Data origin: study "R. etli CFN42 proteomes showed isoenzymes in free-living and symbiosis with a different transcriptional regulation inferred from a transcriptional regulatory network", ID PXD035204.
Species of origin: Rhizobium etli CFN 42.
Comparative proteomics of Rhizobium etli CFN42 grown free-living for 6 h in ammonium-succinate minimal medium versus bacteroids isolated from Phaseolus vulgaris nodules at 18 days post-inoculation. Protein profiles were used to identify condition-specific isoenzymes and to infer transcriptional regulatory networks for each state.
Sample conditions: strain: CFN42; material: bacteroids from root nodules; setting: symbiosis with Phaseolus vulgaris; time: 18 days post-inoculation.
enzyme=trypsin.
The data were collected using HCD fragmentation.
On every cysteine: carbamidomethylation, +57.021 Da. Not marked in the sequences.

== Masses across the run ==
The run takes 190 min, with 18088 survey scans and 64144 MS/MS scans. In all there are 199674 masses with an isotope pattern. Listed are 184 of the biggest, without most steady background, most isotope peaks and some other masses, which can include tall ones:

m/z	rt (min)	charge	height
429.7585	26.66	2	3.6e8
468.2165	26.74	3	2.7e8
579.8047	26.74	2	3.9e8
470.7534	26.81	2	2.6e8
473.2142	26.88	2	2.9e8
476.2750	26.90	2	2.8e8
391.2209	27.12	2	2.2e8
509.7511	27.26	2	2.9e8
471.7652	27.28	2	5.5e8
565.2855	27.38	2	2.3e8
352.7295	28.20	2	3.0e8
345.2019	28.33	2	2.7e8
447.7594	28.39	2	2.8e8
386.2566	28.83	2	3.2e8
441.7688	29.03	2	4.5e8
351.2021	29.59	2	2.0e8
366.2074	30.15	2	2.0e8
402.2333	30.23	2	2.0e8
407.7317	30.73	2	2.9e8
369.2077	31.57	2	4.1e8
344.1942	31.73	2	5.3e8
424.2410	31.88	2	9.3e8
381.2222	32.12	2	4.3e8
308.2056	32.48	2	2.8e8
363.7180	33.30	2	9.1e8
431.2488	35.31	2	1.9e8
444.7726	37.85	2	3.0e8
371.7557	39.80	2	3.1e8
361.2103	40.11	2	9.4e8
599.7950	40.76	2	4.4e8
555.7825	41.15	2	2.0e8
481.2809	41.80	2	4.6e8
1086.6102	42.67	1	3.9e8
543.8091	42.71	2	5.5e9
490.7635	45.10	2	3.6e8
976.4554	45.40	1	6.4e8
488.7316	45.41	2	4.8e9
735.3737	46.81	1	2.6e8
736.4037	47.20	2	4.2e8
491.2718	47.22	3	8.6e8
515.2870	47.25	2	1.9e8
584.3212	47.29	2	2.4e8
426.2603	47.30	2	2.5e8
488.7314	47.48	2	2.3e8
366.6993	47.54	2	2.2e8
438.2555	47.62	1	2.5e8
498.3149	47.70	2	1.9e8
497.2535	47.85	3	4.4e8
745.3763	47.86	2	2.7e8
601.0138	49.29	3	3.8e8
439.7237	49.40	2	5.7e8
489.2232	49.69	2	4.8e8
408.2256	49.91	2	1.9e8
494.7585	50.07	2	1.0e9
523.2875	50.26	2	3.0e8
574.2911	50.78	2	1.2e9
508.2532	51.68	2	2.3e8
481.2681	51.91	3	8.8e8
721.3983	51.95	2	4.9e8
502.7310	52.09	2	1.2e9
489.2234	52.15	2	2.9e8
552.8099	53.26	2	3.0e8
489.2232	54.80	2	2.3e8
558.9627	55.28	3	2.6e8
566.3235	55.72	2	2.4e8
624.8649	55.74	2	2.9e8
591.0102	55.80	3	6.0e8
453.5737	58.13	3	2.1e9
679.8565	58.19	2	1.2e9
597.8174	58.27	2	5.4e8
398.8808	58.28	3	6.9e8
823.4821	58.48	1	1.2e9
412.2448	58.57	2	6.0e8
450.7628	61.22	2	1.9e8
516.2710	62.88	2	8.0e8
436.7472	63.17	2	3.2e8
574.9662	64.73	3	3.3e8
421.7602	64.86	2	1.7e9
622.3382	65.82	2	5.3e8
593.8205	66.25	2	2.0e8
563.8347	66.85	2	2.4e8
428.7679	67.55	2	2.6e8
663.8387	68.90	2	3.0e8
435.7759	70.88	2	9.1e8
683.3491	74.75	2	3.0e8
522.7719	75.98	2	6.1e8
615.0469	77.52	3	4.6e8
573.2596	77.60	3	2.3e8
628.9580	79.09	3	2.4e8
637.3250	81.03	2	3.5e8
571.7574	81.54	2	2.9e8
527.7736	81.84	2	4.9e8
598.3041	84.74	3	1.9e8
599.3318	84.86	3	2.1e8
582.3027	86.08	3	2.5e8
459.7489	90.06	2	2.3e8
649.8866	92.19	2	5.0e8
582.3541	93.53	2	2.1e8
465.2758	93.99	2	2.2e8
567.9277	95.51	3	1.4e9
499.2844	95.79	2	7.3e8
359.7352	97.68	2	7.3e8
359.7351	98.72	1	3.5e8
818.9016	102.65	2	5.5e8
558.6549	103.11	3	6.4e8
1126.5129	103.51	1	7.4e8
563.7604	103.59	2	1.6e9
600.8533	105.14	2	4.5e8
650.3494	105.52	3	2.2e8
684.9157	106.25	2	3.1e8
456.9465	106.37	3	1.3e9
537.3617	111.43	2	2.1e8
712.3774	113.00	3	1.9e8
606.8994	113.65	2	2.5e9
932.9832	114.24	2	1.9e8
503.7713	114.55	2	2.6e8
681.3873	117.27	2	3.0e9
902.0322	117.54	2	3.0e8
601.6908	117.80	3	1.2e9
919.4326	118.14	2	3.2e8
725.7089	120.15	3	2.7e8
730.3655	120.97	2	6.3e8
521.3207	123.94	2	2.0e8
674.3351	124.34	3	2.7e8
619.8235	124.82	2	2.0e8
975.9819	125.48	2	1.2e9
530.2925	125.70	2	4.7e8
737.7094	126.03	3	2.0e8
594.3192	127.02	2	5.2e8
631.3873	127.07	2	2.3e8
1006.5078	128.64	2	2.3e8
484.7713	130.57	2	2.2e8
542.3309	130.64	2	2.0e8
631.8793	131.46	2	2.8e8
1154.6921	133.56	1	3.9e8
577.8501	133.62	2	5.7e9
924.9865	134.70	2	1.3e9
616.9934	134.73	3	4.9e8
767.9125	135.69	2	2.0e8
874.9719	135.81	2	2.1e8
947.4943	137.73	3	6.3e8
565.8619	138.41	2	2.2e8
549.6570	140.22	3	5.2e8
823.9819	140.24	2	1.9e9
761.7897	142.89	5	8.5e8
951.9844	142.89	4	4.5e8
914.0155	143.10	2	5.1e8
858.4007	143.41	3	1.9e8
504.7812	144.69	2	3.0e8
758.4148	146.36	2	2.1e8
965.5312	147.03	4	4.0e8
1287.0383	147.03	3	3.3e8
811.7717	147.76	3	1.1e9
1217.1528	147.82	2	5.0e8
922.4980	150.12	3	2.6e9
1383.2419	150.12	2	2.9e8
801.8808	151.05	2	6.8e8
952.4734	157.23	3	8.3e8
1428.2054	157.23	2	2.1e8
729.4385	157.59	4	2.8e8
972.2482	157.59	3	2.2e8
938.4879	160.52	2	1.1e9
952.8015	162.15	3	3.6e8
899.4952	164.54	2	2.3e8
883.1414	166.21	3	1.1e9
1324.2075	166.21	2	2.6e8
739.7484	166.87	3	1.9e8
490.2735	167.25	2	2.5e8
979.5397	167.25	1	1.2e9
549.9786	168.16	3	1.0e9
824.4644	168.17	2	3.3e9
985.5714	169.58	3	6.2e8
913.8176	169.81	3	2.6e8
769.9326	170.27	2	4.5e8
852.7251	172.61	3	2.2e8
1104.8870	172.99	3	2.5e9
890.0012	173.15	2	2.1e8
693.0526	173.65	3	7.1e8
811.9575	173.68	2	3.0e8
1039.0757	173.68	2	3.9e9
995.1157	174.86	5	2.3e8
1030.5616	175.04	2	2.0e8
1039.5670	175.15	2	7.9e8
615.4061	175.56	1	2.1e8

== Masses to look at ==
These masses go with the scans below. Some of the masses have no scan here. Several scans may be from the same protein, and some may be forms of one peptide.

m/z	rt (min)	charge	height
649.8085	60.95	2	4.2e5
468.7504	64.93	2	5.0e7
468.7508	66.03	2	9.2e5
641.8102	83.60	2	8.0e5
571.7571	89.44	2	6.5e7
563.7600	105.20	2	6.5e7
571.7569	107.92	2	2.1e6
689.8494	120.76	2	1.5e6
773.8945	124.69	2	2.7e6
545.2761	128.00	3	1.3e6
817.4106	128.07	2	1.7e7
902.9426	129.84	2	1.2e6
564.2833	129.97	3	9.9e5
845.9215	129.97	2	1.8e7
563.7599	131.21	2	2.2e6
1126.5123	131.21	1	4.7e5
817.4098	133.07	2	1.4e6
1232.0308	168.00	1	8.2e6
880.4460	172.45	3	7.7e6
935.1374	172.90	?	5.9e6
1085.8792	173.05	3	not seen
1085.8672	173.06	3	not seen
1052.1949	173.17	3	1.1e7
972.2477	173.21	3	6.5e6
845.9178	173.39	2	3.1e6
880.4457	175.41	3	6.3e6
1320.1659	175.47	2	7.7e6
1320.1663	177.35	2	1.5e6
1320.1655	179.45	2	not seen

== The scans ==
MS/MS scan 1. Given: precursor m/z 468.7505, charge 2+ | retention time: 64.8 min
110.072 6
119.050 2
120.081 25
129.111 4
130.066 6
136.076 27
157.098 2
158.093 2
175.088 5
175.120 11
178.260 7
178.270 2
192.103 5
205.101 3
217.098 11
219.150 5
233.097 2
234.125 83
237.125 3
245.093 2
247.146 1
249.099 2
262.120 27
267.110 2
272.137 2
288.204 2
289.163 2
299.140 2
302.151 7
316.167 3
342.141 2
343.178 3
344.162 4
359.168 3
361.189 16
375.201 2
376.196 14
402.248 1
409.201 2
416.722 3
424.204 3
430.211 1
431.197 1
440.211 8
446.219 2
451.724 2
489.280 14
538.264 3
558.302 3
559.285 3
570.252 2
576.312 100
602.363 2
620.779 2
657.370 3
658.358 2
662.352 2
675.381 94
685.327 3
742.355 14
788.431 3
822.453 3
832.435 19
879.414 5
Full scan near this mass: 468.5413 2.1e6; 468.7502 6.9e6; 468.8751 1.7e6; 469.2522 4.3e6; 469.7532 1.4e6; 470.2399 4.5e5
Identified fragments: 175.120 [y1 +R] | 289.163 [y2 +N] | 376.196 [y3 +S] | 489.280 [y4 +L] | 576.312 [y5 +S] | 675.381 [y6 +V] | 822.453 [y7 +F] | 262.120 [b2 +NF] | 361.189 [b3 +V] | 158.093 [y1-NH3] | 272.137 [y2-NH3] | 359.168 [y3-NH3] | 558.302 [y5-H2O] | 559.285 [y5-NH3] | 657.370 [y6-H2O] | 658.358 [y6-NH3] | 245.093 [b2-NH3] | 343.178 [b3-H2O] | 344.162 [b3-NH3] | 430.211 [b4-H2O] | 431.197 [b4-NH3] | 234.125 [a2] | 219.150 [int FV-CO] | 247.146 [int FV] | 120.081 [imm F]
Candidate peptides:
- NFVSLSNR 0.99
Source protein: Hypothetical conserved protein (RHE_PA00136, Q2K2M2)

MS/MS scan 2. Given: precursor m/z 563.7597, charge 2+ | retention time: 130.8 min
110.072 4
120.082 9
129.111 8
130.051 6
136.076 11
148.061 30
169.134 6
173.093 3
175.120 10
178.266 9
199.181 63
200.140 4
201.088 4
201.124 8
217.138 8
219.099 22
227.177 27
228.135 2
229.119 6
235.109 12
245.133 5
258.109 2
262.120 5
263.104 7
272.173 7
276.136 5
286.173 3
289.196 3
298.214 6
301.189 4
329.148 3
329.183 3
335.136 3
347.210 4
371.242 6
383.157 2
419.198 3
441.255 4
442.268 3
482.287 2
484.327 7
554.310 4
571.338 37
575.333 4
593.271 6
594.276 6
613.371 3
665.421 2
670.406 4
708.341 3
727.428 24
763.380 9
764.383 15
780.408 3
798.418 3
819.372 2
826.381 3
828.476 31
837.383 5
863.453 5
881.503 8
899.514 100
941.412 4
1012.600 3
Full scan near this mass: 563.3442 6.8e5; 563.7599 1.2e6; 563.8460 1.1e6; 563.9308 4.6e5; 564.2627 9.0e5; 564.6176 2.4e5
Identified fragments: 148.061 [y1 +E] | 219.099 [y2 +A] | 245.133 [b2 +LM] | 708.341 [b6] | 837.383 [b7 +E] | 130.051 [y1-H2O] | 201.088 [y2-H2O] | 819.372 [b7-H2O] | 217.138 [a2] | 120.082 [imm F]
Candidate peptides:
- LMSTFQEAAE 0.90
Source protein: Hypothetical conserved protein (RHE_PA00136, Q2K2M2)
Apparently also in the isolation window: LIATGVPIWR/2 at m/z 563.34, with 175.120 [y1] | 227.177 [b2] | 298.214 [b3] | 571.338 [y4] | 670.406 [y5] | 727.428 [y6] | 828.476 [y7] | 899.514 [y8] | 1012.600 [y9]

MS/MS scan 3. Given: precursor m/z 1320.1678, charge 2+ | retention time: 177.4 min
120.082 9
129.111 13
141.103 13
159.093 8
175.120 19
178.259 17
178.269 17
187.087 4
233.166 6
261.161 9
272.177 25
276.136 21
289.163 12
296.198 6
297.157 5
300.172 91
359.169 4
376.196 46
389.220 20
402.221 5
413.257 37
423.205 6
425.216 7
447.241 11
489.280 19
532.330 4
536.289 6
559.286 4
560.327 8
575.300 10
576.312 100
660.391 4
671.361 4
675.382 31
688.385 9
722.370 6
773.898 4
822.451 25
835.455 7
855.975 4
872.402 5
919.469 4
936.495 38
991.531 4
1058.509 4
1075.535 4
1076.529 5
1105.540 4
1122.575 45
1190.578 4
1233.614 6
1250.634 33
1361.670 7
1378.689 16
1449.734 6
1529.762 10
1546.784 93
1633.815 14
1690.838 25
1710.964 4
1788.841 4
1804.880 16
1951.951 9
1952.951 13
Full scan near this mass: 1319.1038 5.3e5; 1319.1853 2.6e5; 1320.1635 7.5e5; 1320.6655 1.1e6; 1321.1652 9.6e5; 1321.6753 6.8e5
Compared with scan 1, the neutral mass is about 1702.83 Da heavier. The peaks in common include scan 1's y1, y2, y3, y4, y5, y6 and y7.
Identified fragments: 175.120 [y1 +R] | 289.163 [y2 +N] | 376.196 [y3 +S] | 489.280 [y4 +L] | 576.312 [y5 +S] | 675.382 [y6 +V] | 822.451 [y7 +F] | 936.495 [y8 +N] | 1122.575 [y9 +W] | 1250.634 [y10 +Q] | 1378.689 [y11 +Q] | 1449.734 [y12 +A] | 1546.784 [y13 +P] | 773.898 [y13++] | 1633.815 [y14 +S] | 1690.838 [y15 +G] | 1804.880 [y16 +N] | 1951.951 [y17 +F] | 300.172 [b2 +IW] | 413.257 [b3 +L] | 560.327 [b4 +F] | 688.385 [b5 +Q] | 835.455 [b6 +F] | 359.169 [y3-NH3] | 559.286 [y5-NH3] | 919.469 [y8-NH3] | 1105.540 [y9-NH3] | 1233.614 [y10-NH3] | 1361.670 [y11-NH3] | 1529.762 [y13-NH3] | 671.361 [b5-NH3] | 1075.535 [b9-H2O] | 1076.529 [b9-NH3] | 272.177 [a2] | 532.330 [a4] | 660.391 [a5] | 233.166 [int LF-CO] | 261.161 [int LF] | 276.136 [int FQ] | 297.157 [int PAQ] | 389.220 [int LFQ] | 423.205 [int FQF] | 425.216 [int PAQQ] | 447.241 [int WLF] | 536.289 [int LFQF] | 575.300 [int WLFQ] | 120.082 [imm F] | 159.093 [imm W] | 1952.951 [y17 isotope]
Candidate peptides:
- IWLFQFNGSPAQQWNFVSLSNR 0.99
Source protein: Hypothetical conserved protein (RHE_PA00136, Q2K2M2)

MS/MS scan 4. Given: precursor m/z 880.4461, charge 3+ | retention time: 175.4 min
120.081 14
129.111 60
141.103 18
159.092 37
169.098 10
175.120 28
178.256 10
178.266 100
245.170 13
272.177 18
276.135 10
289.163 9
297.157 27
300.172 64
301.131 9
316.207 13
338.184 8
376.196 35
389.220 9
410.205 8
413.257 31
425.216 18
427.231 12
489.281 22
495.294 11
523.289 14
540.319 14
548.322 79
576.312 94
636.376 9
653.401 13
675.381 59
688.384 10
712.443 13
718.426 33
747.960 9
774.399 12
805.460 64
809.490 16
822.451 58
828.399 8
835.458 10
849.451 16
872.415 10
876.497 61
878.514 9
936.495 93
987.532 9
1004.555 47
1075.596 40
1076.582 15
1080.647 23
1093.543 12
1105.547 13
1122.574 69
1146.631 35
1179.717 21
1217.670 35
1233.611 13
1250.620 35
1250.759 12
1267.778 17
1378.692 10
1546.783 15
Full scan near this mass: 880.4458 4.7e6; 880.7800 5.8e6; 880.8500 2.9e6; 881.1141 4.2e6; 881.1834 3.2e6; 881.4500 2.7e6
The same neutral mass as scan 3, in a different charge state, but 2 min earlier. Shared peaks include scan 3's y4, y5, y6, y7, y8, y9, y11 and y13.
Identified fragments: 175.120 [y1 +R] | 289.163 [y2 +N] | 376.196 [y3 +S] | 489.281 [y4 +L] | 576.312 [y5 +S] | 675.381 [y6 +V] | 822.451 [y7 +F] | 936.495 [y8 +N] | 1122.574 [y9 +W] | 1378.692 [y11 +QQ] | 1546.783 [y13 +PA] | 300.172 [b2 +IW] | 413.257 [b3 +L] | 688.384 [b5 +FQ] | 835.458 [b6 +F] | 1093.543 [b9 +NGS] | 1105.547 [y9-NH3] | 1233.611 [y10-NH3] | 272.177 [a2] | 141.103 [int PA-CO] | 169.098 [int PA] | 276.135 [int FQ] | 297.157 [int PAQ] | 301.131 [int WN] | 389.220 [int LFQ] | 425.216 [int PAQQ] | 120.081 [imm F] | 159.092 [imm W]
Candidate peptides:
- IWLFQFNGSPAQQWNFVSLSNR 0.99
Source protein: Hypothetical conserved protein (RHE_PA00136, Q2K2M2)

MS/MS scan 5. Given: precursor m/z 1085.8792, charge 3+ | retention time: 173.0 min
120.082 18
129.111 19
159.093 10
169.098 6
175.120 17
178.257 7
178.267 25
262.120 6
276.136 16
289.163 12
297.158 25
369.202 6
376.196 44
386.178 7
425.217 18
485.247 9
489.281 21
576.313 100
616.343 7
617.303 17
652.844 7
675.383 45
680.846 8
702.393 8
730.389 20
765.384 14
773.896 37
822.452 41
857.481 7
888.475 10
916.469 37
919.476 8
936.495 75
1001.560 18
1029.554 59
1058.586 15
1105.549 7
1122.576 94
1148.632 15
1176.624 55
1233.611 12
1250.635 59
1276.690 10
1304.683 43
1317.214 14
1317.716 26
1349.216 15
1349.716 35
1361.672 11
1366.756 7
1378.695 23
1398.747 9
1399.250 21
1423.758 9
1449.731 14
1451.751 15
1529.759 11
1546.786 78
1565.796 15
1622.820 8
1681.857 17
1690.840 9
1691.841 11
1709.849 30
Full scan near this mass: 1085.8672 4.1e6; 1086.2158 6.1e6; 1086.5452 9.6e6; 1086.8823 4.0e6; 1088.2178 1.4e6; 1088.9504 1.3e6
Against scan 3, the neutral mass is about 616.29 Da heavier. Recurring here: scan 3's y8, y9, y10, y11, y12, y13, y13++ and y15. Moved by the same mass: that scan's b2 to 916.469 (b8 here), b3 to 1029.554 (b9 here), b4 to 1176.624 (b10 here), b5 to 1304.683 (b11 here), b6 to 1451.751 (b12 here).
Identified fragments: 175.120 [y1 +R] | 289.163 [y2 +N] | 376.196 [y3 +S] | 489.281 [y4 +L] | 576.313 [y5 +S] | 675.383 [y6 +V] | 822.452 [y7 +F] | 936.495 [y8 +N] | 1122.576 [y9 +W] | 1250.635 [y10 +Q] | 1378.695 [y11 +Q] | 1449.731 [y12 +A] | 1546.786 [y13 +P] | 773.896 [y13++] | 1690.840 [y15 +GS] | 617.303 [b6] | 730.389 [b7 +I] | 916.469 [b8 +W] | 1029.554 [b9 +L] | 1176.624 [b10 +F] | 1304.683 [b11 +Q] | 652.844 [b11++] | 1451.751 [b12 +F] | 1565.796 [b13 +N] | 1622.820 [b14 +G] | 1709.849 [b15 +S] | 919.476 [y8-NH3] | 1105.549 [y9-NH3] | 1233.611 [y10-NH3] | 1361.672 [y11-NH3] | 680.846 [y11-H2O++] | 1529.759 [y13-NH3] | 765.384 [y13-NH3++] | 1691.841 [b15-H2O] | 702.393 [a7] | 888.475 [a8] | 1001.560 [a9] | 1148.632 [a10] | 1276.690 [a11] | 1423.758 [a12] | 1681.857 [a15] | 169.098 [int PA] | 262.120 [int FN] | 276.136 [int FQ] | 297.158 [int PAQ] | 425.217 [int PAQQ] | 120.082 [imm F] | 159.093 [imm W]
Candidate peptides:
- TSTGNRIWLFQFNGSPAQQWNFVSLSNR 0.99
Source protein: Hypothetical conserved protein (RHE_PA00136, Q2K2M2)

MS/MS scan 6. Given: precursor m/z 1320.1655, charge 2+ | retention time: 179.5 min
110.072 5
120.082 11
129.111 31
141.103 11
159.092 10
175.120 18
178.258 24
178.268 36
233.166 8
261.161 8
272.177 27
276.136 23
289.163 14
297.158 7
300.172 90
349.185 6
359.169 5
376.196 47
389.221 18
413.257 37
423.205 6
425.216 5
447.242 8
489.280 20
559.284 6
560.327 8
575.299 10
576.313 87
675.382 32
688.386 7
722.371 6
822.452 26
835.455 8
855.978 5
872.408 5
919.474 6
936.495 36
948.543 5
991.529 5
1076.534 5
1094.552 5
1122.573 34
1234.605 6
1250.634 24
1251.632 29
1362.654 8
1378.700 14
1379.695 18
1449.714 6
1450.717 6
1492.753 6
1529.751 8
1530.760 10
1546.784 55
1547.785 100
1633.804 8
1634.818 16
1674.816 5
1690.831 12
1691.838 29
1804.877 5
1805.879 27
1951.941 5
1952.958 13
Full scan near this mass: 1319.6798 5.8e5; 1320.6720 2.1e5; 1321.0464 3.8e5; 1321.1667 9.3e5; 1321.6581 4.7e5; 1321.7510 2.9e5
Same neutral mass as scan 4, in a different charge state, but 4 min later. The peaks in common include scan 4's y4, y5, y6, y7, y8, y9, y11 and y13.
Identified fragments: 175.120 [y1 +R] | 289.163 [y2 +N] | 376.196 [y3 +S] | 489.280 [y4 +L] | 576.313 [y5 +S] | 675.382 [y6 +V] | 822.452 [y7 +F] | 936.495 [y8 +N] | 1122.573 [y9 +W] | 1250.634 [y10 +Q] | 1378.700 [y11 +Q] | 1546.784 [y13 +PA] | 1633.804 [y14 +S] | 1690.831 [y15 +G] | 1804.877 [y16 +N] | 1951.941 [y17 +F] | 300.172 [b2 +IW] | 413.257 [b3 +L] | 560.327 [b4 +F] | 688.386 [b5 +Q] | 835.455 [b6 +F] | 359.169 [y3-NH3] | 559.284 [y5-NH3] | 919.474 [y8-NH3] | 1529.751 [y13-NH3] | 1076.534 [b9-NH3] | 272.177 [a2] | 233.166 [int LF-CO] | 261.161 [int LF] | 276.136 [int FQ] | 297.158 [int PAQ] | 389.221 [int LFQ] | 423.205 [int FQF] | 425.216 [int PAQQ] | 447.242 [int WLF] | 575.299 [int WLFQ] | 120.082 [imm F] | 159.092 [imm W] | 1251.632 [y10 isotope] | 1379.695 [y11 isotope] | 1530.760 [y13-NH3 isotope] | 1547.785 [y13 isotope]
Candidate peptides:
- IWLFQFNGSPAQQWNFVSLSNR 0.99
Source protein: Hypothetical conserved protein (RHE_PA00136, Q2K2M2)

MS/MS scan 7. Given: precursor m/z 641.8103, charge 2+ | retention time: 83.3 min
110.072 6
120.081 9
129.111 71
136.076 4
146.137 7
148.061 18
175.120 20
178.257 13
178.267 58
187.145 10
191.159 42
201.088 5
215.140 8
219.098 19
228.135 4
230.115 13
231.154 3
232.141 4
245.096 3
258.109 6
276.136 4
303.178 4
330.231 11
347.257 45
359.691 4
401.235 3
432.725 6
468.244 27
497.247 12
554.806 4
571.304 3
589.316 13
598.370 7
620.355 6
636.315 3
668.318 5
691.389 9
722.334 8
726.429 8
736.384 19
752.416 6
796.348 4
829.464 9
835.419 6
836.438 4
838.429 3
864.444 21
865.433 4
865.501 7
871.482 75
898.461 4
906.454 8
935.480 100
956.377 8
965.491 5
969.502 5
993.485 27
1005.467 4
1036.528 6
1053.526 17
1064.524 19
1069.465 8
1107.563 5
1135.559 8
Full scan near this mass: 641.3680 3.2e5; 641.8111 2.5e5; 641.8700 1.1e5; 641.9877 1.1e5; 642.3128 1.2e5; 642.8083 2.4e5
Compared with scan 2, this peptide measures about 156.10 Da heavier. The peaks in common include that scan's y1 and y2. Shifted by that mass: scan 2's b2 to 401.235 (b3 here), b6 to 864.444 (b7 here), b7 to 993.485 (b8 here).
Identified fragments: 148.061 [y1 +E] | 219.098 [y2 +A] | 401.235 [b3 +RLM] | 589.316 [b5 +ST] | 736.384 [b6 +F] | 864.444 [b7 +Q] | 432.725 [b7++] | 993.485 [b8 +E] | 497.247 [b8++] | 1064.524 [b9 +A] | 1135.559 [b10 +A] | 201.088 [y2-H2O] | 571.304 [b5-H2O] | 359.691 [b6-H2O++] | 965.491 [a8] | 1036.528 [a9] | 1107.563 [a10] | 120.081 [imm F]
Candidate peptides:
- RLMSTFQEAAE 0.99
Source protein: Hypothetical conserved protein (RHE_PA00136, Q2K2M2)

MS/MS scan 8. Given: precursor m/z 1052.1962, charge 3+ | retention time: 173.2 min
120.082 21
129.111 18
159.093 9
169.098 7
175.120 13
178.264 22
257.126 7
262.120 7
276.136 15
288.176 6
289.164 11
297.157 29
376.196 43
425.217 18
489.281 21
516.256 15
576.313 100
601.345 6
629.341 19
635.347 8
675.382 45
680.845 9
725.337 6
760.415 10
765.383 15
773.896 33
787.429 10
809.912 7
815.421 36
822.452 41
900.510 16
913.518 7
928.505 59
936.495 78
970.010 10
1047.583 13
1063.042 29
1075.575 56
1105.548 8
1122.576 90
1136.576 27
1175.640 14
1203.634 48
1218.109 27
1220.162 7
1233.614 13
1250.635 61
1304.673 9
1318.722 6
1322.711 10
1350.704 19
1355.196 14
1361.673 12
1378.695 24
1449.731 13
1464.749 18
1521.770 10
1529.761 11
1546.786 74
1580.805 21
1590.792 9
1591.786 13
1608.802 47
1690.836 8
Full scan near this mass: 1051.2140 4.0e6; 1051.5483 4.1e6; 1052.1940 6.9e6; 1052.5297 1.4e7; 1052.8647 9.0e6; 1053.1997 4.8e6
Against scan 5, this peptide measures about 101.05 Da lighter. Shared peaks include that scan's y8, y9, y10, y11, y12, y13, y13++ and y15. Shifted by that mass: scan 5's b6 to 516.256 (b5 here), b7 to 629.341 (b6 here), b8 to 815.421 (b7 here), b9 to 928.505 (b8 here), b10 to 1075.575 (b9 here).
Identified fragments: 175.120 [y1 +R] | 289.164 [y2 +N] | 376.196 [y3 +S] | 489.281 [y4 +L] | 576.313 [y5 +S] | 675.382 [y6 +V] | 822.452 [y7 +F] | 936.495 [y8 +N] | 1122.576 [y9 +W] | 1250.635 [y10 +Q] | 1378.695 [y11 +Q] | 1449.731 [y12 +A] | 1546.786 [y13 +P] | 773.896 [y13++] | 1690.836 [y15 +GS] | 516.256 [b5] | 629.341 [b6 +I] | 815.421 [b7 +W] | 928.505 [b8 +L] | 1075.575 [b9 +F] | 1203.634 [b10 +Q] | 1350.704 [b11 +F] | 1464.749 [b12 +N] | 1521.770 [b13 +G] | 1608.802 [b14 +S] | 1105.548 [y9-NH3] | 1233.614 [y10-NH3] | 1361.673 [y11-NH3] | 680.845 [y11-H2O++] | 1529.761 [y13-NH3] | 765.383 [y13-NH3++] | 1590.792 [b14-H2O] | 1591.786 [b14-NH3] | 601.345 [a6] | 787.429 [a7] | 900.510 [a8] | 1047.583 [a9] | 1175.640 [a10] | 1322.711 [a11] | 1580.805 [a14] | 169.098 [int PA] | 257.126 [int QQ] | 262.120 [int FN] | 276.136 [int FQ] | 297.157 [int PAQ] | 425.217 [int PAQQ] | 725.337 [int PAQQWN] | 120.082 [imm F] | 159.093 [imm W]
Candidate peptides:
- STGNRIWLFQFNGSPAQQWNFVSLSNR 0.99
Source protein: Hypothetical conserved protein (RHE_PA00136, Q2K2M2)

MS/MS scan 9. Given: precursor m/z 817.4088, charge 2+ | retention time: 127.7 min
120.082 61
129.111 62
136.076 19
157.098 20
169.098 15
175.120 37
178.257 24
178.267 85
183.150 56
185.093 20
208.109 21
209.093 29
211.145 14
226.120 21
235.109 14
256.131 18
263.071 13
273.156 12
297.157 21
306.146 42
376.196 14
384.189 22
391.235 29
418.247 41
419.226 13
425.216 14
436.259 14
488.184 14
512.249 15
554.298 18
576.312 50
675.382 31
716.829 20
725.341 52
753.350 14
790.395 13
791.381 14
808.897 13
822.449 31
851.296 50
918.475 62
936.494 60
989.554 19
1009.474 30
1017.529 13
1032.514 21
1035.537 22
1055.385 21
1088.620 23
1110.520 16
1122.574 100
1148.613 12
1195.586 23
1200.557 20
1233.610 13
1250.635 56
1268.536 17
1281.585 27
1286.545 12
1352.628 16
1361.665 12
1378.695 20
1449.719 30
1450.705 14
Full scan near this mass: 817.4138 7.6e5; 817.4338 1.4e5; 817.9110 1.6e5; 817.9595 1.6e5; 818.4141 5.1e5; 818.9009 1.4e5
Relative to scan 1, this peptide measures about 697.32 Da heavier. The peaks in common include that scan's y1, y3, y5, y6 and y7.
Identified fragments: 175.120 [y1 +R] | 376.196 [y3 +SN] | 576.312 [y5 +SL] | 675.382 [y6 +V] | 822.449 [y7 +F] | 936.494 [y8 +N] | 1122.574 [y9 +W] | 1250.635 [y10 +Q] | 1378.695 [y11 +Q] | 1449.719 [y12 +A] | 185.093 [b2 +SP] | 256.131 [b3 +A] | 384.189 [b4 +Q] | 512.249 [b5 +Q] | 918.475 [y8-H2O] | 1233.610 [y10-NH3] | 1361.665 [y11-NH3] | 157.098 [a2] | 808.897 [parent-NH3++] | 297.157 [int PAQ] | 425.216 [int PAQQ] | 725.341 [int PAQQWN] | 120.082 [imm F]
Candidate peptides:
- SPAQQWNFVSLSNR 0.99
Source protein: Hypothetical conserved protein (RHE_PA00136, Q2K2M2)

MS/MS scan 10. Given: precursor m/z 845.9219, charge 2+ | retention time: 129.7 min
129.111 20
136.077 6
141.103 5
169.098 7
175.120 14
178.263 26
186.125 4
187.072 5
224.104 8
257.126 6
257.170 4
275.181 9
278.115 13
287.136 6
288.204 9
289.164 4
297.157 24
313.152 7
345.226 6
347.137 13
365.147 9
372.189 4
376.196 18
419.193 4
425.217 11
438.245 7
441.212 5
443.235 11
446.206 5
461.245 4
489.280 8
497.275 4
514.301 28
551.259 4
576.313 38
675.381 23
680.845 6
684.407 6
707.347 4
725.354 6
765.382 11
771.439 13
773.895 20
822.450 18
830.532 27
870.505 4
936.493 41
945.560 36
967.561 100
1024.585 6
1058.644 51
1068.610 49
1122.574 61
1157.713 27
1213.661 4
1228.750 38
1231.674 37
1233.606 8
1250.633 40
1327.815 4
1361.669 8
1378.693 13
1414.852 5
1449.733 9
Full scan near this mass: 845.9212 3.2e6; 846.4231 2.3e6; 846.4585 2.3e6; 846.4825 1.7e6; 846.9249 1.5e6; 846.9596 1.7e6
Compared with scan 9, this peptide measures about 57.03 Da heavier. The peaks in common include scan 9's y5, y6, y7, y8, y9, y10, y11 and y12. Moved by the same mass: that scan's b3 to 313.152 (b4 here), b4 to 441.212 (b5 here).
Identified fragments: 175.120 [y1 +R] | 289.164 [y2 +N] | 376.196 [y3 +S] | 489.280 [y4 +L] | 576.313 [y5 +S] | 675.381 [y6 +V] | 822.450 [y7 +F] | 936.493 [y8 +N] | 1122.574 [y9 +W] | 1250.633 [y10 +Q] | 1378.693 [y11 +Q] | 1449.733 [y12 +A] | 773.895 [y13++ +P] | 313.152 [b4] | 441.212 [b5 +Q] | 1233.606 [y10-NH3] | 1361.669 [y11-NH3] | 680.845 [y11-H2O++] | 765.382 [y13-NH3++] | 224.104 [b3-H2O] | 551.259 [b6-H2O] | 297.157 [int PAQ] | 425.217 [int PAQQ]
Candidate peptides:
- GSPAQQWNFVSLSNR 0.99
Source protein: Hypothetical conserved protein (RHE_PA00136, Q2K2M2)

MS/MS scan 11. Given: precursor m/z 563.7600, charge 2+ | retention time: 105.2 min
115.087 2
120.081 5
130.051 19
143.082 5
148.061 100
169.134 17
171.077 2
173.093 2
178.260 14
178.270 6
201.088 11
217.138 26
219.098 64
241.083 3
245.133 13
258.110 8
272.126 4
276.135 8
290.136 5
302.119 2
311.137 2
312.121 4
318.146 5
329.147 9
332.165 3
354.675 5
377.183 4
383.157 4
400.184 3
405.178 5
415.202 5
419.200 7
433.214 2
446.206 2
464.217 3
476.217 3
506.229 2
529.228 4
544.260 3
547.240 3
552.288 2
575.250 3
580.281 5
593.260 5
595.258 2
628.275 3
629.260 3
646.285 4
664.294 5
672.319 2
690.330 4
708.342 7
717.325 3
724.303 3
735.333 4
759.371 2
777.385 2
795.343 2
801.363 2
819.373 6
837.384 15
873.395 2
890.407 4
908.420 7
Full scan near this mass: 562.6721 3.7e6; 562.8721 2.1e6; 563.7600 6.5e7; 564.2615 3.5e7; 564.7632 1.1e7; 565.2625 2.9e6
Same precursor as scan 2, but 26 min earlier. Recurring here: scan 2's b2, b6, b7, y1 and y2.
Identified fragments: 148.061 [y1 +E] | 219.098 [y2 +A] | 290.136 [y3 +A] | 547.240 [y5 +QE] | 245.133 [b2 +LM] | 332.165 [b3 +S] | 433.214 [b4 +T] | 580.281 [b5 +F] | 708.342 [b6 +Q] | 837.384 [b7 +E] | 908.420 [b8 +A] | 130.051 [y1-H2O] | 201.088 [y2-H2O] | 272.126 [y3-H2O] | 529.228 [y5-H2O] | 415.202 [b4-H2O] | 690.330 [b6-H2O] | 819.373 [b7-H2O] | 890.407 [b8-H2O] | 217.138 [a2] | 552.288 [a5] | 115.087 [int AA-CO] | 143.082 [int AA] | 258.110 [int QE] | 276.135 [int FQ] | 311.137 [int QEA-H2O] | 329.147 [int QEA] | 377.183 [int TFQ] | 400.184 [int QEAA] | 405.178 [int FQE] | 464.217 [int STFQ] | 476.217 [int FQEA] | 506.229 [int TFQE] | 120.081 [imm F]
Candidate peptides:
- LMSTFQEAAE 0.99
Source protein: Hypothetical conserved protein (RHE_PA00136, Q2K2M2)

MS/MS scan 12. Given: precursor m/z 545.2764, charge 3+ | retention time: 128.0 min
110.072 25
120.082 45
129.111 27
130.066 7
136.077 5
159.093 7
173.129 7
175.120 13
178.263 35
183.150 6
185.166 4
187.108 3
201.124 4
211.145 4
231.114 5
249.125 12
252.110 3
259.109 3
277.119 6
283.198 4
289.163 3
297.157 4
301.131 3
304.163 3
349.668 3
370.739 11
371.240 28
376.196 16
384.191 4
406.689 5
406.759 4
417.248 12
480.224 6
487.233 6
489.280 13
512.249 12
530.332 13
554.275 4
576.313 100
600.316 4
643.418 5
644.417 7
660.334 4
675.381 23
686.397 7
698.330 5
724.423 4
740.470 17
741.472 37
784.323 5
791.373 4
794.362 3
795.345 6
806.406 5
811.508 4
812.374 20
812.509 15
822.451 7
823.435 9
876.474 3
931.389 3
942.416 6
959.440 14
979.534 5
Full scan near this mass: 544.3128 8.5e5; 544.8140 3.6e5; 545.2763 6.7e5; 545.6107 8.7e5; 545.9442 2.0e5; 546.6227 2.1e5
Same neutral mass as scan 9, at another charge and at about the same time. The peaks in common include scan 9's b4, b5, y1, y3, y5, y6 and y7.
Identified fragments: 175.120 [y1 +R] | 289.163 [y2 +N] | 376.196 [y3 +S] | 489.280 [y4 +L] | 576.313 [y5 +S] | 675.381 [y6 +V] | 822.451 [y7 +F] | 384.191 [b4] | 512.249 [b5 +Q] | 698.330 [b6 +W] | 812.374 [b7 +N] | 959.440 [b8 +F] | 794.362 [b7-H2O] | 795.345 [b7-NH3] | 942.416 [b8-NH3] | 173.129 [int SL-CO] | 187.108 [int VS] | 201.124 [int SL] | 297.157 [int PAQ] | 301.131 [int WN] | 120.082 [imm F] | 159.093 [imm W]
Candidate peptides:
- SPAQQWNFVSLSNR 0.98
Source protein: Hypothetical conserved protein (RHE_PA00136, Q2K2M2)

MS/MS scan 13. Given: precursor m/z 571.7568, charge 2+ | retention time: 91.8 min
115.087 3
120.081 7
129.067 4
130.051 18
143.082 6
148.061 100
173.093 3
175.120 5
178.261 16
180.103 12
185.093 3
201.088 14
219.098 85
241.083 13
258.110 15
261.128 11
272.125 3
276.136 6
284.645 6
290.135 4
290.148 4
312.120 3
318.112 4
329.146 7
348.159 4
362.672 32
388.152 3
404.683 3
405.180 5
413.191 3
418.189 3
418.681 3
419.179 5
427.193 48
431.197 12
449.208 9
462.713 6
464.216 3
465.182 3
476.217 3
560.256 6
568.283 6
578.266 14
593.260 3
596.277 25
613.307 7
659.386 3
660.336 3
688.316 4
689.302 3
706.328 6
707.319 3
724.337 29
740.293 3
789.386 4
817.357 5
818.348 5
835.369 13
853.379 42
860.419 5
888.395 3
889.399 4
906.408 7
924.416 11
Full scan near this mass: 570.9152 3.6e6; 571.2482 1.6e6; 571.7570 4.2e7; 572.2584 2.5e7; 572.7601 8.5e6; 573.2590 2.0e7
Compared with scan 11, the neutral mass is about 15.99 Da heavier. Shared peaks include scan 11's y1, y2 and y3. Moved by the same mass: scan 11's b2 to 261.128, b3 to 348.159, b4 to 449.208, b5 to 596.277, b6 to 724.337.
Identified fragments: 148.061 [y1 +E] | 219.098 [y2 +A] | 290.135 [y3 +A] | 419.179 [y4 +E] | 261.128 [b2 +LM[+15.9949]] | 348.159 [b3 +S] | 449.208 [b4 +T] | 596.277 [b5 +F] | 724.337 [b6 +Q] | 853.379 [b7 +E] | 924.416 [b8 +A] | 130.051 [y1-H2O] | 201.088 [y2-H2O] | 272.125 [y3-H2O] | 431.197 [b4-H2O] | 578.266 [b5-H2O] | 660.336 [b6-CH4SO] | 706.328 [b6-H2O] | 789.386 [b7-CH4SO] | 835.369 [b7-H2O] | 860.419 [b8-CH4SO] | 906.408 [b8-H2O] | 568.283 [a5] | 115.087 [int AA-CO] | 143.082 [int AA] | 258.110 [int QE] | 276.136 [int FQ] | 329.146 [int QEA] | 405.180 [int FQE] | 464.216 [int STFQ] | 476.217 [int FQEA] | 120.081 [imm F]
Candidate peptides:
- LM[+15.9949]STFQEAAE 0.99
Source protein: Hypothetical conserved protein (RHE_PA00136, Q2K2M2)

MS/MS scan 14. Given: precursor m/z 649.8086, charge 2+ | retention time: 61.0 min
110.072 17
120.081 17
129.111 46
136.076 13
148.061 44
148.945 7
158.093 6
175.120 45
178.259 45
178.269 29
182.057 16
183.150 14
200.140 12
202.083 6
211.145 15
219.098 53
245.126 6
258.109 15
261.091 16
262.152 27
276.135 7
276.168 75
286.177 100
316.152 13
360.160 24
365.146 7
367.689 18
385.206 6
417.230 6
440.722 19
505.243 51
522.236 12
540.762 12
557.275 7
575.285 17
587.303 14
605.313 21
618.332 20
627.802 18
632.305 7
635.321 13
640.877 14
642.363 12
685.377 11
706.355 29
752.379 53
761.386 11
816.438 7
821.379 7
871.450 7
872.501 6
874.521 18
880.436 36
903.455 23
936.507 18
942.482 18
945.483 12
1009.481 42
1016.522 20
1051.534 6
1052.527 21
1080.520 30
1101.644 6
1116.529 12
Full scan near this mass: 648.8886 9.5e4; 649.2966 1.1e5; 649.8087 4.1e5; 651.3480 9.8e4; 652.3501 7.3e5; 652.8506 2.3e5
Against scan 7, the neutral mass is about 16.00 Da heavier. Recurring here: scan 7's y1 and y2. Shifted by that mass, divided by the ion's charge: that scan's b3 to 417.230, b5 to 605.313, b6 to 752.379, b7 to 880.436, b7++ to 440.722.
Identified fragments: 148.061 [y1 +E] | 219.098 [y2 +A] | 417.230 [b3 +RLM[+15.9949]] | 605.313 [b5 +ST] | 752.379 [b6 +F] | 880.436 [b7 +Q] | 440.722 [b7++] | 1009.481 [b8 +E] | 505.243 [b8++] | 1080.520 [b9 +A] | 540.762 [b9++] | 587.303 [b5-H2O] | 367.689 [b6-H2O++] | 816.438 [b7-CH4SO] | 945.483 [b8-CH4SO] | 1016.522 [b9-CH4SO] | 1052.527 [a9] | 120.081 [imm F]
Candidate peptides:
- RLM[+15.9949]STFQEAAE 0.99
Source protein: Hypothetical conserved protein (RHE_PA00136, Q2K2M2)

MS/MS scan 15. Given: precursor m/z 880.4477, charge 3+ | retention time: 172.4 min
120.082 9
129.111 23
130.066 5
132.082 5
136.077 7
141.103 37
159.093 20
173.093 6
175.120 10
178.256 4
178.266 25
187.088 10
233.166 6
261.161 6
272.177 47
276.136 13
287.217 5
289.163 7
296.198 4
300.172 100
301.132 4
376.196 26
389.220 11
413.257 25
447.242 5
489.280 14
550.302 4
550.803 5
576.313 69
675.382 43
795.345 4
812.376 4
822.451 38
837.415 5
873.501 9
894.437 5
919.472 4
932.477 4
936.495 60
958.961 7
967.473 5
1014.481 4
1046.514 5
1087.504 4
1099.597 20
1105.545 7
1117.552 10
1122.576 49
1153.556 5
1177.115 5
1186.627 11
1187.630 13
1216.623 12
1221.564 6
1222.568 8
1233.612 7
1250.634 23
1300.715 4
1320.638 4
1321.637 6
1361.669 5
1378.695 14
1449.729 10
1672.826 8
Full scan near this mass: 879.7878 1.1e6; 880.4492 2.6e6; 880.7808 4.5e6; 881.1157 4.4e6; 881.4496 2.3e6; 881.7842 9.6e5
The same neutral mass as scan 3, in a different charge state, but 5 min earlier. Shared peaks include that scan's y5, y6, y7, y8, y9, y10, y11 and y12.
Identified fragments: 175.120 [y1 +R] | 289.163 [y2 +N] | 376.196 [y3 +S] | 489.280 [y4 +L] | 576.313 [y5 +S] | 675.382 [y6 +V] | 822.451 [y7 +F] | 936.495 [y8 +N] | 1122.576 [y9 +W] | 1250.634 [y10 +Q] | 1378.695 [y11 +Q] | 1449.729 [y12 +A] | 300.172 [b2 +IW] | 413.257 [b3 +L] | 919.472 [y8-NH3] | 1105.545 [y9-NH3] | 1233.612 [y10-NH3] | 1361.669 [y11-NH3] | 1672.826 [y15-H2O] | 837.415 [y15-NH3++] | 894.437 [y16-NH3++] | 967.473 [y17-H2O++] | 932.477 [b7-NH3] | 272.177 [a2] | 233.166 [int LF-CO] | 261.161 [int LF] | 276.136 [int FQ] | 301.132 [int WN] | 389.220 [int LFQ] | 447.242 [int WLF] | 120.082 [imm F] | 159.093 [imm W]
Candidate peptides:
- IWLFQFNGSPAQQWNFVSLSNR 0.99
Source protein: Hypothetical conserved protein (RHE_PA00136, Q2K2M2)

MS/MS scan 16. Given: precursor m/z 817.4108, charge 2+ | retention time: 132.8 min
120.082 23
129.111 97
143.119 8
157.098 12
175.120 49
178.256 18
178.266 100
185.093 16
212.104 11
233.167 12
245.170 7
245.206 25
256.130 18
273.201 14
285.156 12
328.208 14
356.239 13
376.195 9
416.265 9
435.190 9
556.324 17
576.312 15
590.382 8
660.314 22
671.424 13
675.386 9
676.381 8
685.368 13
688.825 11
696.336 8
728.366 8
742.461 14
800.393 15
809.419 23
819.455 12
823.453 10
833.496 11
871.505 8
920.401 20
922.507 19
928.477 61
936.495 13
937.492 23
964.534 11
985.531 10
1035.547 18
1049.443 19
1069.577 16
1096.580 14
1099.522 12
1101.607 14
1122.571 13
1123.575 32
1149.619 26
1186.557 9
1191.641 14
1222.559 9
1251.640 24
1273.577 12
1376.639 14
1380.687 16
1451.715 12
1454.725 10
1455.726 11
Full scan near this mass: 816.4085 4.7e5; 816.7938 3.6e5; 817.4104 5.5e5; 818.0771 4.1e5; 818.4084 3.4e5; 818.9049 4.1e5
Same neutral mass as scan 12, at another charge, but 5 min later. The peaks in common include that scan's y1, y3, y5 and y6.
Identified fragments: 175.120 [y1 +R] | 376.195 [y3 +SN] | 576.312 [y5 +SL] | 675.386 [y6 +V] | 936.495 [y8 +NF] | 1122.571 [y9 +W] | 185.093 [b2 +SP] | 256.130 [b3 +A] | 157.098 [a2] | 120.082 [imm F]
Candidate peptides:
- SPAQQWNFVSLSNR 0.99
Source protein: Hypothetical conserved protein (RHE_PA00136, Q2K2M2)

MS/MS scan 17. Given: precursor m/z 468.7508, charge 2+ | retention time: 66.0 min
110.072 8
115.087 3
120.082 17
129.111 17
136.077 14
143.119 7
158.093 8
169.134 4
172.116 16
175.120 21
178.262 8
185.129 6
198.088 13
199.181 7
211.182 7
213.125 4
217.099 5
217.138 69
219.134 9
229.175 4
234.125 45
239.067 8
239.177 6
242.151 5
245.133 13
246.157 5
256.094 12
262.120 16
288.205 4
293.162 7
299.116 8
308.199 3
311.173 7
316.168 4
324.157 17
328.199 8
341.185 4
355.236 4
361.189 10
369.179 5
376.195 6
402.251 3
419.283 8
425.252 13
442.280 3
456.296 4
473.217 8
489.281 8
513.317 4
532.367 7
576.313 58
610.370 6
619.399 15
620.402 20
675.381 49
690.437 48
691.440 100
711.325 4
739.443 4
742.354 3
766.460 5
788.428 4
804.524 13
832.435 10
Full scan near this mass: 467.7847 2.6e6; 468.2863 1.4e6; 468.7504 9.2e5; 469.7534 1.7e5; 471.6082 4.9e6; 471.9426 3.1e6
Same precursor as scan 1. Shared peaks include scan 1's b2, b3, y1, y3, y4, y5 and y6.
Identified fragments: 175.120 [y1 +R] | 376.195 [y3 +SN] | 489.281 [y4 +L] | 576.313 [y5 +S] | 675.381 [y6 +V] | 262.120 [b2 +NF] | 361.189 [b3 +V] | 158.093 [y1-NH3] | 234.125 [a2] | 120.082 [imm F]
Candidate peptides:
- NFVSLSNR 0.98
Source protein: Hypothetical conserved protein (RHE_PA00136, Q2K2M2)

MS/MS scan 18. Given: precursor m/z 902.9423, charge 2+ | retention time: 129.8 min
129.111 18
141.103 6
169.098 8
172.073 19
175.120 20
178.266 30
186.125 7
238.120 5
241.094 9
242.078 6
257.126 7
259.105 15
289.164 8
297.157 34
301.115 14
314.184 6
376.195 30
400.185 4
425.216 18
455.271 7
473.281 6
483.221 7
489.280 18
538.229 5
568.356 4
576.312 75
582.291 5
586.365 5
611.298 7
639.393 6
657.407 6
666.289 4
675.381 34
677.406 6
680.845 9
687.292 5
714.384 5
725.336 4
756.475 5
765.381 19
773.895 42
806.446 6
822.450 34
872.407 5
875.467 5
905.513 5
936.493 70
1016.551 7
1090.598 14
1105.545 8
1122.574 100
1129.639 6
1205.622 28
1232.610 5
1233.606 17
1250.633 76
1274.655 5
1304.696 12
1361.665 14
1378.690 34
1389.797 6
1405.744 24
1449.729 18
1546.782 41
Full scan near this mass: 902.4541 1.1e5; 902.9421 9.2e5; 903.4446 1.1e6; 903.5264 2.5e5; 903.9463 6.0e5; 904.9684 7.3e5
Against scan 10, this peptide measures about 114.04 Da heavier. Recurring here: scan 10's y6, y7, y8, y9, y10, y11, y12 and y13++.
Identified fragments: 175.120 [y1 +R] | 289.164 [y2 +N] | 376.195 [y3 +S] | 489.280 [y4 +L] | 576.312 [y5 +S] | 675.381 [y6 +V] | 822.450 [y7 +F] | 936.493 [y8 +N] | 1122.574 [y9 +W] | 1250.633 [y10 +Q] | 1378.690 [y11 +Q] | 1449.729 [y12 +A] | 1546.782 [y13 +P] | 773.895 [y13++] | 172.073 [b2 +NG] | 259.105 [b3 +S] | 1105.545 [y9-NH3] | 1233.606 [y10-NH3] | 1361.665 [y11-NH3] | 680.845 [y11-H2O++] | 765.381 [y13-NH3++] | 241.094 [b3-H2O] | 242.078 [b3-NH3] | 538.229 [b6-NH3] | 666.289 [b7-NH3] | 141.103 [int PA-CO] | 169.098 [int PA] | 257.126 [int QQ] | 297.157 [int PAQ] | 425.216 [int PAQQ] | 611.298 [int PAQQW] | 725.336 [int PAQQWN]
Candidate peptides:
- NGSPAQQWNFVSLSNR 0.99
Source protein: Hypothetical conserved protein (RHE_PA00136, Q2K2M2)

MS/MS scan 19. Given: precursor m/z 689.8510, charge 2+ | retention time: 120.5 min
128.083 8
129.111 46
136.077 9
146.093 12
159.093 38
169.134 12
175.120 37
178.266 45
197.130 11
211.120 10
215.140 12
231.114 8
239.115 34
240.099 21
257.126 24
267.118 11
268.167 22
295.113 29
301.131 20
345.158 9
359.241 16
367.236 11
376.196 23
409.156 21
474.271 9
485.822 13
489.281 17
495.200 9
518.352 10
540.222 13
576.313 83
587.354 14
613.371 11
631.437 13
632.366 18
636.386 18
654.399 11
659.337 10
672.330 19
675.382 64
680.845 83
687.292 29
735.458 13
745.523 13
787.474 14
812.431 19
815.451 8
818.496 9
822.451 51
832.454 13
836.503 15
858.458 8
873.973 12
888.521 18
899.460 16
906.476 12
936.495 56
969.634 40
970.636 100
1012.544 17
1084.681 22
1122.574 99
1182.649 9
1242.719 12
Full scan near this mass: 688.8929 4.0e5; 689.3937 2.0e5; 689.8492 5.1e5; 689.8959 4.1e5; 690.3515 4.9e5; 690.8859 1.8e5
Relative to scan 9, this peptide measures about 255.12 Da lighter. The peaks in common include that scan's y1, y3, y5, y6, y7, y8 and y9. Shifted by that mass: that scan's b5 to 257.126 (b2 here).
Identified fragments: 175.120 [y1 +R] | 376.196 [y3 +SN] | 489.281 [y4 +L] | 576.313 [y5 +S] | 675.382 [y6 +V] | 822.451 [y7 +F] | 936.495 [y8 +N] | 1122.574 [y9 +W] | 257.126 [b2 +QQ] | 239.115 [b2-H2O] | 240.099 [b2-NH3] | 540.222 [b4-NH3] | 687.292 [b5-NH3] | 680.845 [parent-H2O++] | 301.131 [int WN] | 159.093 [imm W]
Candidate peptides:
- QQWNFVSLSNR 0.99
Source protein: Hypothetical conserved protein (RHE_PA00136, Q2K2M2)

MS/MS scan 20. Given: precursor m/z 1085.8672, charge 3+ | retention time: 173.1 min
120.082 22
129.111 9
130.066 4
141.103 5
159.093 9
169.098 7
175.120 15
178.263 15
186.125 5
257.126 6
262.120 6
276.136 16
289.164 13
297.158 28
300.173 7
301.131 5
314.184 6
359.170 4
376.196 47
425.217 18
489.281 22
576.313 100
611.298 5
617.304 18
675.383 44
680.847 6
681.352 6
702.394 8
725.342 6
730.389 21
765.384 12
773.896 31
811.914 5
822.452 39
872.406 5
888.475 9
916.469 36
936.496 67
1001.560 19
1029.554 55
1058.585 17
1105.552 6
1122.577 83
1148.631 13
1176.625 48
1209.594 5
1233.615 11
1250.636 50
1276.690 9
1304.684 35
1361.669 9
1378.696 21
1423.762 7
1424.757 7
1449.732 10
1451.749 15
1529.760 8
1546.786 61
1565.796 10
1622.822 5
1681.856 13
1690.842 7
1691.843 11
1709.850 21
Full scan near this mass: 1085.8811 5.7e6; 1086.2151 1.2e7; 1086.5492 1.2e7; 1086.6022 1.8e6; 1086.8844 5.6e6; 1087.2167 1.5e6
The same precursor as scan 5 and at about the same time. Shared peaks include scan 5's y8, y9, y10, y11, y12, y13, y13++ and y15.
Identified fragments: 175.120 [y1 +R] | 289.164 [y2 +N] | 376.196 [y3 +S] | 489.281 [y4 +L] | 576.313 [y5 +S] | 675.383 [y6 +V] | 822.452 [y7 +F] | 936.496 [y8 +N] | 1122.577 [y9 +W] | 1250.636 [y10 +Q] | 1378.696 [y11 +Q] | 1449.732 [y12 +A] | 1546.786 [y13 +P] | 773.896 [y13++] | 1690.842 [y15 +GS] | 617.304 [b6] | 730.389 [b7 +I] | 916.469 [b8 +W] | 1029.554 [b9 +L] | 1176.625 [b10 +F] | 1304.684 [b11 +Q] | 1451.749 [b12 +F] | 1565.796 [b13 +N] | 1622.822 [b14 +G] | 811.914 [b14++] | 1709.850 [b15 +S] | 359.170 [y3-NH3] | 1105.552 [y9-NH3] | 1233.615 [y10-NH3] | 1361.669 [y11-NH3] | 680.847 [y11-H2O++] | 1529.760 [y13-NH3] | 765.384 [y13-NH3++] | 1691.843 [b15-H2O] | 702.394 [a7] | 888.475 [a8] | 1001.560 [a9] | 1148.631 [a10] | 1276.690 [a11] | 1423.762 [a12] | 1681.856 [a15] | 141.103 [int PA-CO] | 169.098 [int PA] | 257.126 [int QQ] | 262.120 [int FN] | 276.136 [int FQ] | 297.158 [int PAQ] | 300.173 [int IW] | 301.131 [int WN] | 425.217 [int PAQQ] | 611.298 [int PAQQW] | 725.342 [int PAQQWN] | 120.082 [imm F] | 159.093 [imm W] | 681.352 [y11-H2O++ isotope] | 1424.757 [a12 isotope]
Candidate peptides:
- TSTGNRIWLFQFNGSPAQQWNFVSLSNR 0.90
Source protein: Hypothetical conserved protein (RHE_PA00136, Q2K2M2)

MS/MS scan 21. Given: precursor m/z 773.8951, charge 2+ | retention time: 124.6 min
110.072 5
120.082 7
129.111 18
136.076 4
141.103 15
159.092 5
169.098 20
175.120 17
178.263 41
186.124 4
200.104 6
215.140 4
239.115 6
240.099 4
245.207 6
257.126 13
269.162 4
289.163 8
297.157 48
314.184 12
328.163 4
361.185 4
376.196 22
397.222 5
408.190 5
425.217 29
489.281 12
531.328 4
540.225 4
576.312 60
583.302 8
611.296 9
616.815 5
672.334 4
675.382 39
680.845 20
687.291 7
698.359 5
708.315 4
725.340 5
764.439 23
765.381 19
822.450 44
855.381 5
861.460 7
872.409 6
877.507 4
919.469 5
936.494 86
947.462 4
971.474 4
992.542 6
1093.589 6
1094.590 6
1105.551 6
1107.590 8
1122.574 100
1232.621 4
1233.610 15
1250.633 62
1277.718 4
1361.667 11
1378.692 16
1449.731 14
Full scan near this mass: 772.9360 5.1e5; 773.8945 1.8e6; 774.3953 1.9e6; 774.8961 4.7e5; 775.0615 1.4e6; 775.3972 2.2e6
Relative to scan 9, the neutral mass is about 87.03 Da lighter. Shared peaks include scan 9's y5, y6, y7, y8, y9, y10, y11 and y12. Shifted by that mass: scan 9's b3 to 169.098 (b2 here), b4 to 297.157 (b3 here), b5 to 425.217 (b4 here).
Identified fragments: 175.120 [y1 +R] | 289.163 [y2 +N] | 376.196 [y3 +S] | 489.281 [y4 +L] | 576.312 [y5 +S] | 675.382 [y6 +V] | 822.450 [y7 +F] | 936.494 [y8 +N] | 1122.574 [y9 +W] | 1250.633 [y10 +Q] | 1378.692 [y11 +Q] | 1449.731 [y12 +A] | 169.098 [b2 +PA] | 297.157 [b3 +Q] | 425.217 [b4 +Q] | 611.296 [b5 +W] | 725.340 [b6 +N] | 872.409 [b7 +F] | 971.474 [b8 +V] | 919.469 [y8-NH3] | 1105.551 [y9-NH3] | 1232.621 [y10-H2O] | 1233.610 [y10-NH3] | 616.815 [y10-H2O++] | 1361.667 [y11-NH3] | 680.845 [y11-H2O++] | 408.190 [b4-NH3] | 708.315 [b6-NH3] | 855.381 [b7-NH3] | 141.103 [a2] | 269.162 [a3] | 397.222 [a4] | 583.302 [a5] | 765.381 [parent-NH3++] | 200.104 [int AQ] | 257.126 [int QQ] | 328.163 [int AQQ] | 120.082 [imm F] | 159.092 [imm W]
Candidate peptides:
- PAQQWNFVSLSNR 0.99
Source protein: Hypothetical conserved protein (RHE_PA00136, Q2K2M2)

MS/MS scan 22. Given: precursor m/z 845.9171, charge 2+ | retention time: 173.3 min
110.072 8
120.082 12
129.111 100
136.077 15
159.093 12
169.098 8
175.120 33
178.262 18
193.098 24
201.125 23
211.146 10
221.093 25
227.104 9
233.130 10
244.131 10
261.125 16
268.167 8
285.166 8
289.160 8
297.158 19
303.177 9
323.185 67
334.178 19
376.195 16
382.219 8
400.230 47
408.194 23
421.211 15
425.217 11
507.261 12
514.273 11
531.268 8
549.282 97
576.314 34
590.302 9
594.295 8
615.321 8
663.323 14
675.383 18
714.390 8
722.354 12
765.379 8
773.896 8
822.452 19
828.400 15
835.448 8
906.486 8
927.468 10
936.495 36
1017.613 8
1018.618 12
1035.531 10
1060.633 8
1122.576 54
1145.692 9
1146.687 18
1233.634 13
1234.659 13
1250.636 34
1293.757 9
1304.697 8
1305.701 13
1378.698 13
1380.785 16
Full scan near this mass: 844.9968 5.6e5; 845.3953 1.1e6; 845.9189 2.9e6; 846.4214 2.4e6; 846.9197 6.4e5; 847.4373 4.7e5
Same precursor as scan 10, but 44 min later. Recurring here: that scan's y5, y6, y7, y8, y9, y10, y11 and y13++.
Identified fragments: 175.120 [y1 +R] | 376.195 [y3 +SN] | 576.314 [y5 +SL] | 675.383 [y6 +V] | 822.452 [y7 +F] | 936.495 [y8 +N] | 1122.576 [y9 +W] | 1250.636 [y10 +Q] | 1378.698 [y11 +Q] | 773.896 [y13++ +PA] | 765.379 [y13-NH3++] | 297.158 [int PAQ] | 334.178 [int FVS] | 425.217 [int PAQQ] | 120.082 [imm F] | 159.093 [imm W]
Candidate peptides:
- GSPAQQWNFVSLSNR 0.90
Source protein: Hypothetical conserved protein (RHE_PA00136, Q2K2M2)

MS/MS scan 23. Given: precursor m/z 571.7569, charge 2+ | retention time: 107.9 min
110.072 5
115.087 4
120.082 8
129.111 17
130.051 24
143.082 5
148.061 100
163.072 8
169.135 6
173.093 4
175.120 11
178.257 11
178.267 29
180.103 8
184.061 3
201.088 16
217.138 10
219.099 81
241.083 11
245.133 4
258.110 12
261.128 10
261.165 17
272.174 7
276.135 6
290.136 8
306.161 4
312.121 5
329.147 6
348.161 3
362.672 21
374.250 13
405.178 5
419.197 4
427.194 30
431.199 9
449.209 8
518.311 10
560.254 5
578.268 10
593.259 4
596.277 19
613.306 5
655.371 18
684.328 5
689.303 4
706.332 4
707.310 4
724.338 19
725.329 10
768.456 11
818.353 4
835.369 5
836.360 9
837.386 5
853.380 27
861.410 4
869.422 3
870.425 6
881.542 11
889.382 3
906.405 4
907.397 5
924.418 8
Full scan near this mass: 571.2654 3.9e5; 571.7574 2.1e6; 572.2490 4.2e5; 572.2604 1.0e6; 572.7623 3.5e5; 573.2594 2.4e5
The same precursor as scan 13, but 16 min later. Shared peaks include that scan's b4, b5, b6, b7, b8, y1, y2 and y3.
Identified fragments: 148.061 [y1 +E] | 219.099 [y2 +A] | 290.136 [y3 +A] | 261.128 [b2 +LM[+15.9949]] | 348.161 [b3 +S] | 449.209 [b4 +T] | 596.277 [b5 +F] | 724.338 [b6 +Q] | 853.380 [b7 +E] | 924.418 [b8 +A] | 130.051 [y1-H2O] | 201.088 [y2-H2O] | 431.199 [b4-H2O] | 578.268 [b5-H2O] | 706.332 [b6-H2O] | 707.310 [b6-NH3] | 835.369 [b7-H2O] | 836.360 [b7-NH3] | 906.405 [b8-H2O] | 907.397 [b8-NH3] | 115.087 [int AA-CO] | 143.082 [int AA] | 258.110 [int QE] | 276.135 [int FQ] | 329.147 [int QEA] | 405.178 [int FQE] | 120.082 [imm F]
Candidate peptides:
- LM[+15.9949]STFQEAAE 0.99
Source protein: Hypothetical conserved protein (RHE_PA00136, Q2K2M2)

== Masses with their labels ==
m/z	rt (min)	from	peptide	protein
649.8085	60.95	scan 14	RLM[+15.9949]STFQEAAE	Hypothetical conserved protein (Q2K2M2)
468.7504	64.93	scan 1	NFVSLSNR	Hypothetical conserved protein (Q2K2M2)
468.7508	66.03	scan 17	NFVSLSNR	Hypothetical conserved protein (Q2K2M2)
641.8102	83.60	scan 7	RLMSTFQEAAE	Hypothetical conserved protein (Q2K2M2)
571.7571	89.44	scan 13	LM[+15.9949]STFQEAAE	Hypothetical conserved protein (Q2K2M2)
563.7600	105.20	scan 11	LMSTFQEAAE	Hypothetical conserved protein (Q2K2M2)
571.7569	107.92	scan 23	LM[+15.9949]STFQEAAE	Hypothetical conserved protein (Q2K2M2)
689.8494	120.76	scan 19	QQWNFVSLSNR	Hypothetical conserved protein (Q2K2M2)
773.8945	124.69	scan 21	PAQQWNFVSLSNR	Hypothetical conserved protein (Q2K2M2)
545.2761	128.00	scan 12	SPAQQWNFVSLSNR	Hypothetical conserved protein (Q2K2M2)
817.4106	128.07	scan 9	SPAQQWNFVSLSNR	Hypothetical conserved protein (Q2K2M2)
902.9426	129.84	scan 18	NGSPAQQWNFVSLSNR	Hypothetical conserved protein (Q2K2M2)
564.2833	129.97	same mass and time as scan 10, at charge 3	GSPAQQWNFVSLSNR	Hypothetical conserved protein (Q2K2M2)
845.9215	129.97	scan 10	GSPAQQWNFVSLSNR	Hypothetical conserved protein (Q2K2M2)
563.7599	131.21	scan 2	LMSTFQEAAE	Hypothetical conserved protein (Q2K2M2)
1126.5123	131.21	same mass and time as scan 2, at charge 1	LMSTFQEAAE	Hypothetical conserved protein (Q2K2M2)
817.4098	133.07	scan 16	SPAQQWNFVSLSNR	Hypothetical conserved protein (Q2K2M2)
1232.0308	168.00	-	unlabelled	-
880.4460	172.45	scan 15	IWLFQFNGSPAQQWNFVSLSNR	Hypothetical conserved protein (Q2K2M2)
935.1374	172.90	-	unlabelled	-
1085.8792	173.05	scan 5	TSTGNRIWLFQFNGSPAQQWNFVSLSNR	Hypothetical conserved protein (Q2K2M2)
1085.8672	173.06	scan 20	TSTGNRIWLFQFNGSPAQQWNFVSLSNR	Hypothetical conserved protein (Q2K2M2)
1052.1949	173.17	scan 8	STGNRIWLFQFNGSPAQQWNFVSLSNR	Hypothetical conserved protein (Q2K2M2)
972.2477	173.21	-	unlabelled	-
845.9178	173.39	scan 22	GSPAQQWNFVSLSNR	Hypothetical conserved protein (Q2K2M2)
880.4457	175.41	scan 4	IWLFQFNGSPAQQWNFVSLSNR	Hypothetical conserved protein (Q2K2M2)
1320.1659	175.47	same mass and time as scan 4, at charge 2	IWLFQFNGSPAQQWNFVSLSNR	Hypothetical conserved protein (Q2K2M2)
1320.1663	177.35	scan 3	IWLFQFNGSPAQQWNFVSLSNR	Hypothetical conserved protein (Q2K2M2)
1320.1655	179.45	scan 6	IWLFQFNGSPAQQWNFVSLSNR	Hypothetical conserved protein (Q2K2M2)

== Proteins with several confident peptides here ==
- Scans 1, 2, 3, 4, 5, 6, 7, 8, 9, 10, 11, 12, 13, 14, 15, 16, 17, 18, 19, 20, 21, 22 and 23: 11 peptides of Hypothetical conserved protein (RHE_PA00136, Q2K2M2). These scans cover residues 113-150 of its 150 residues.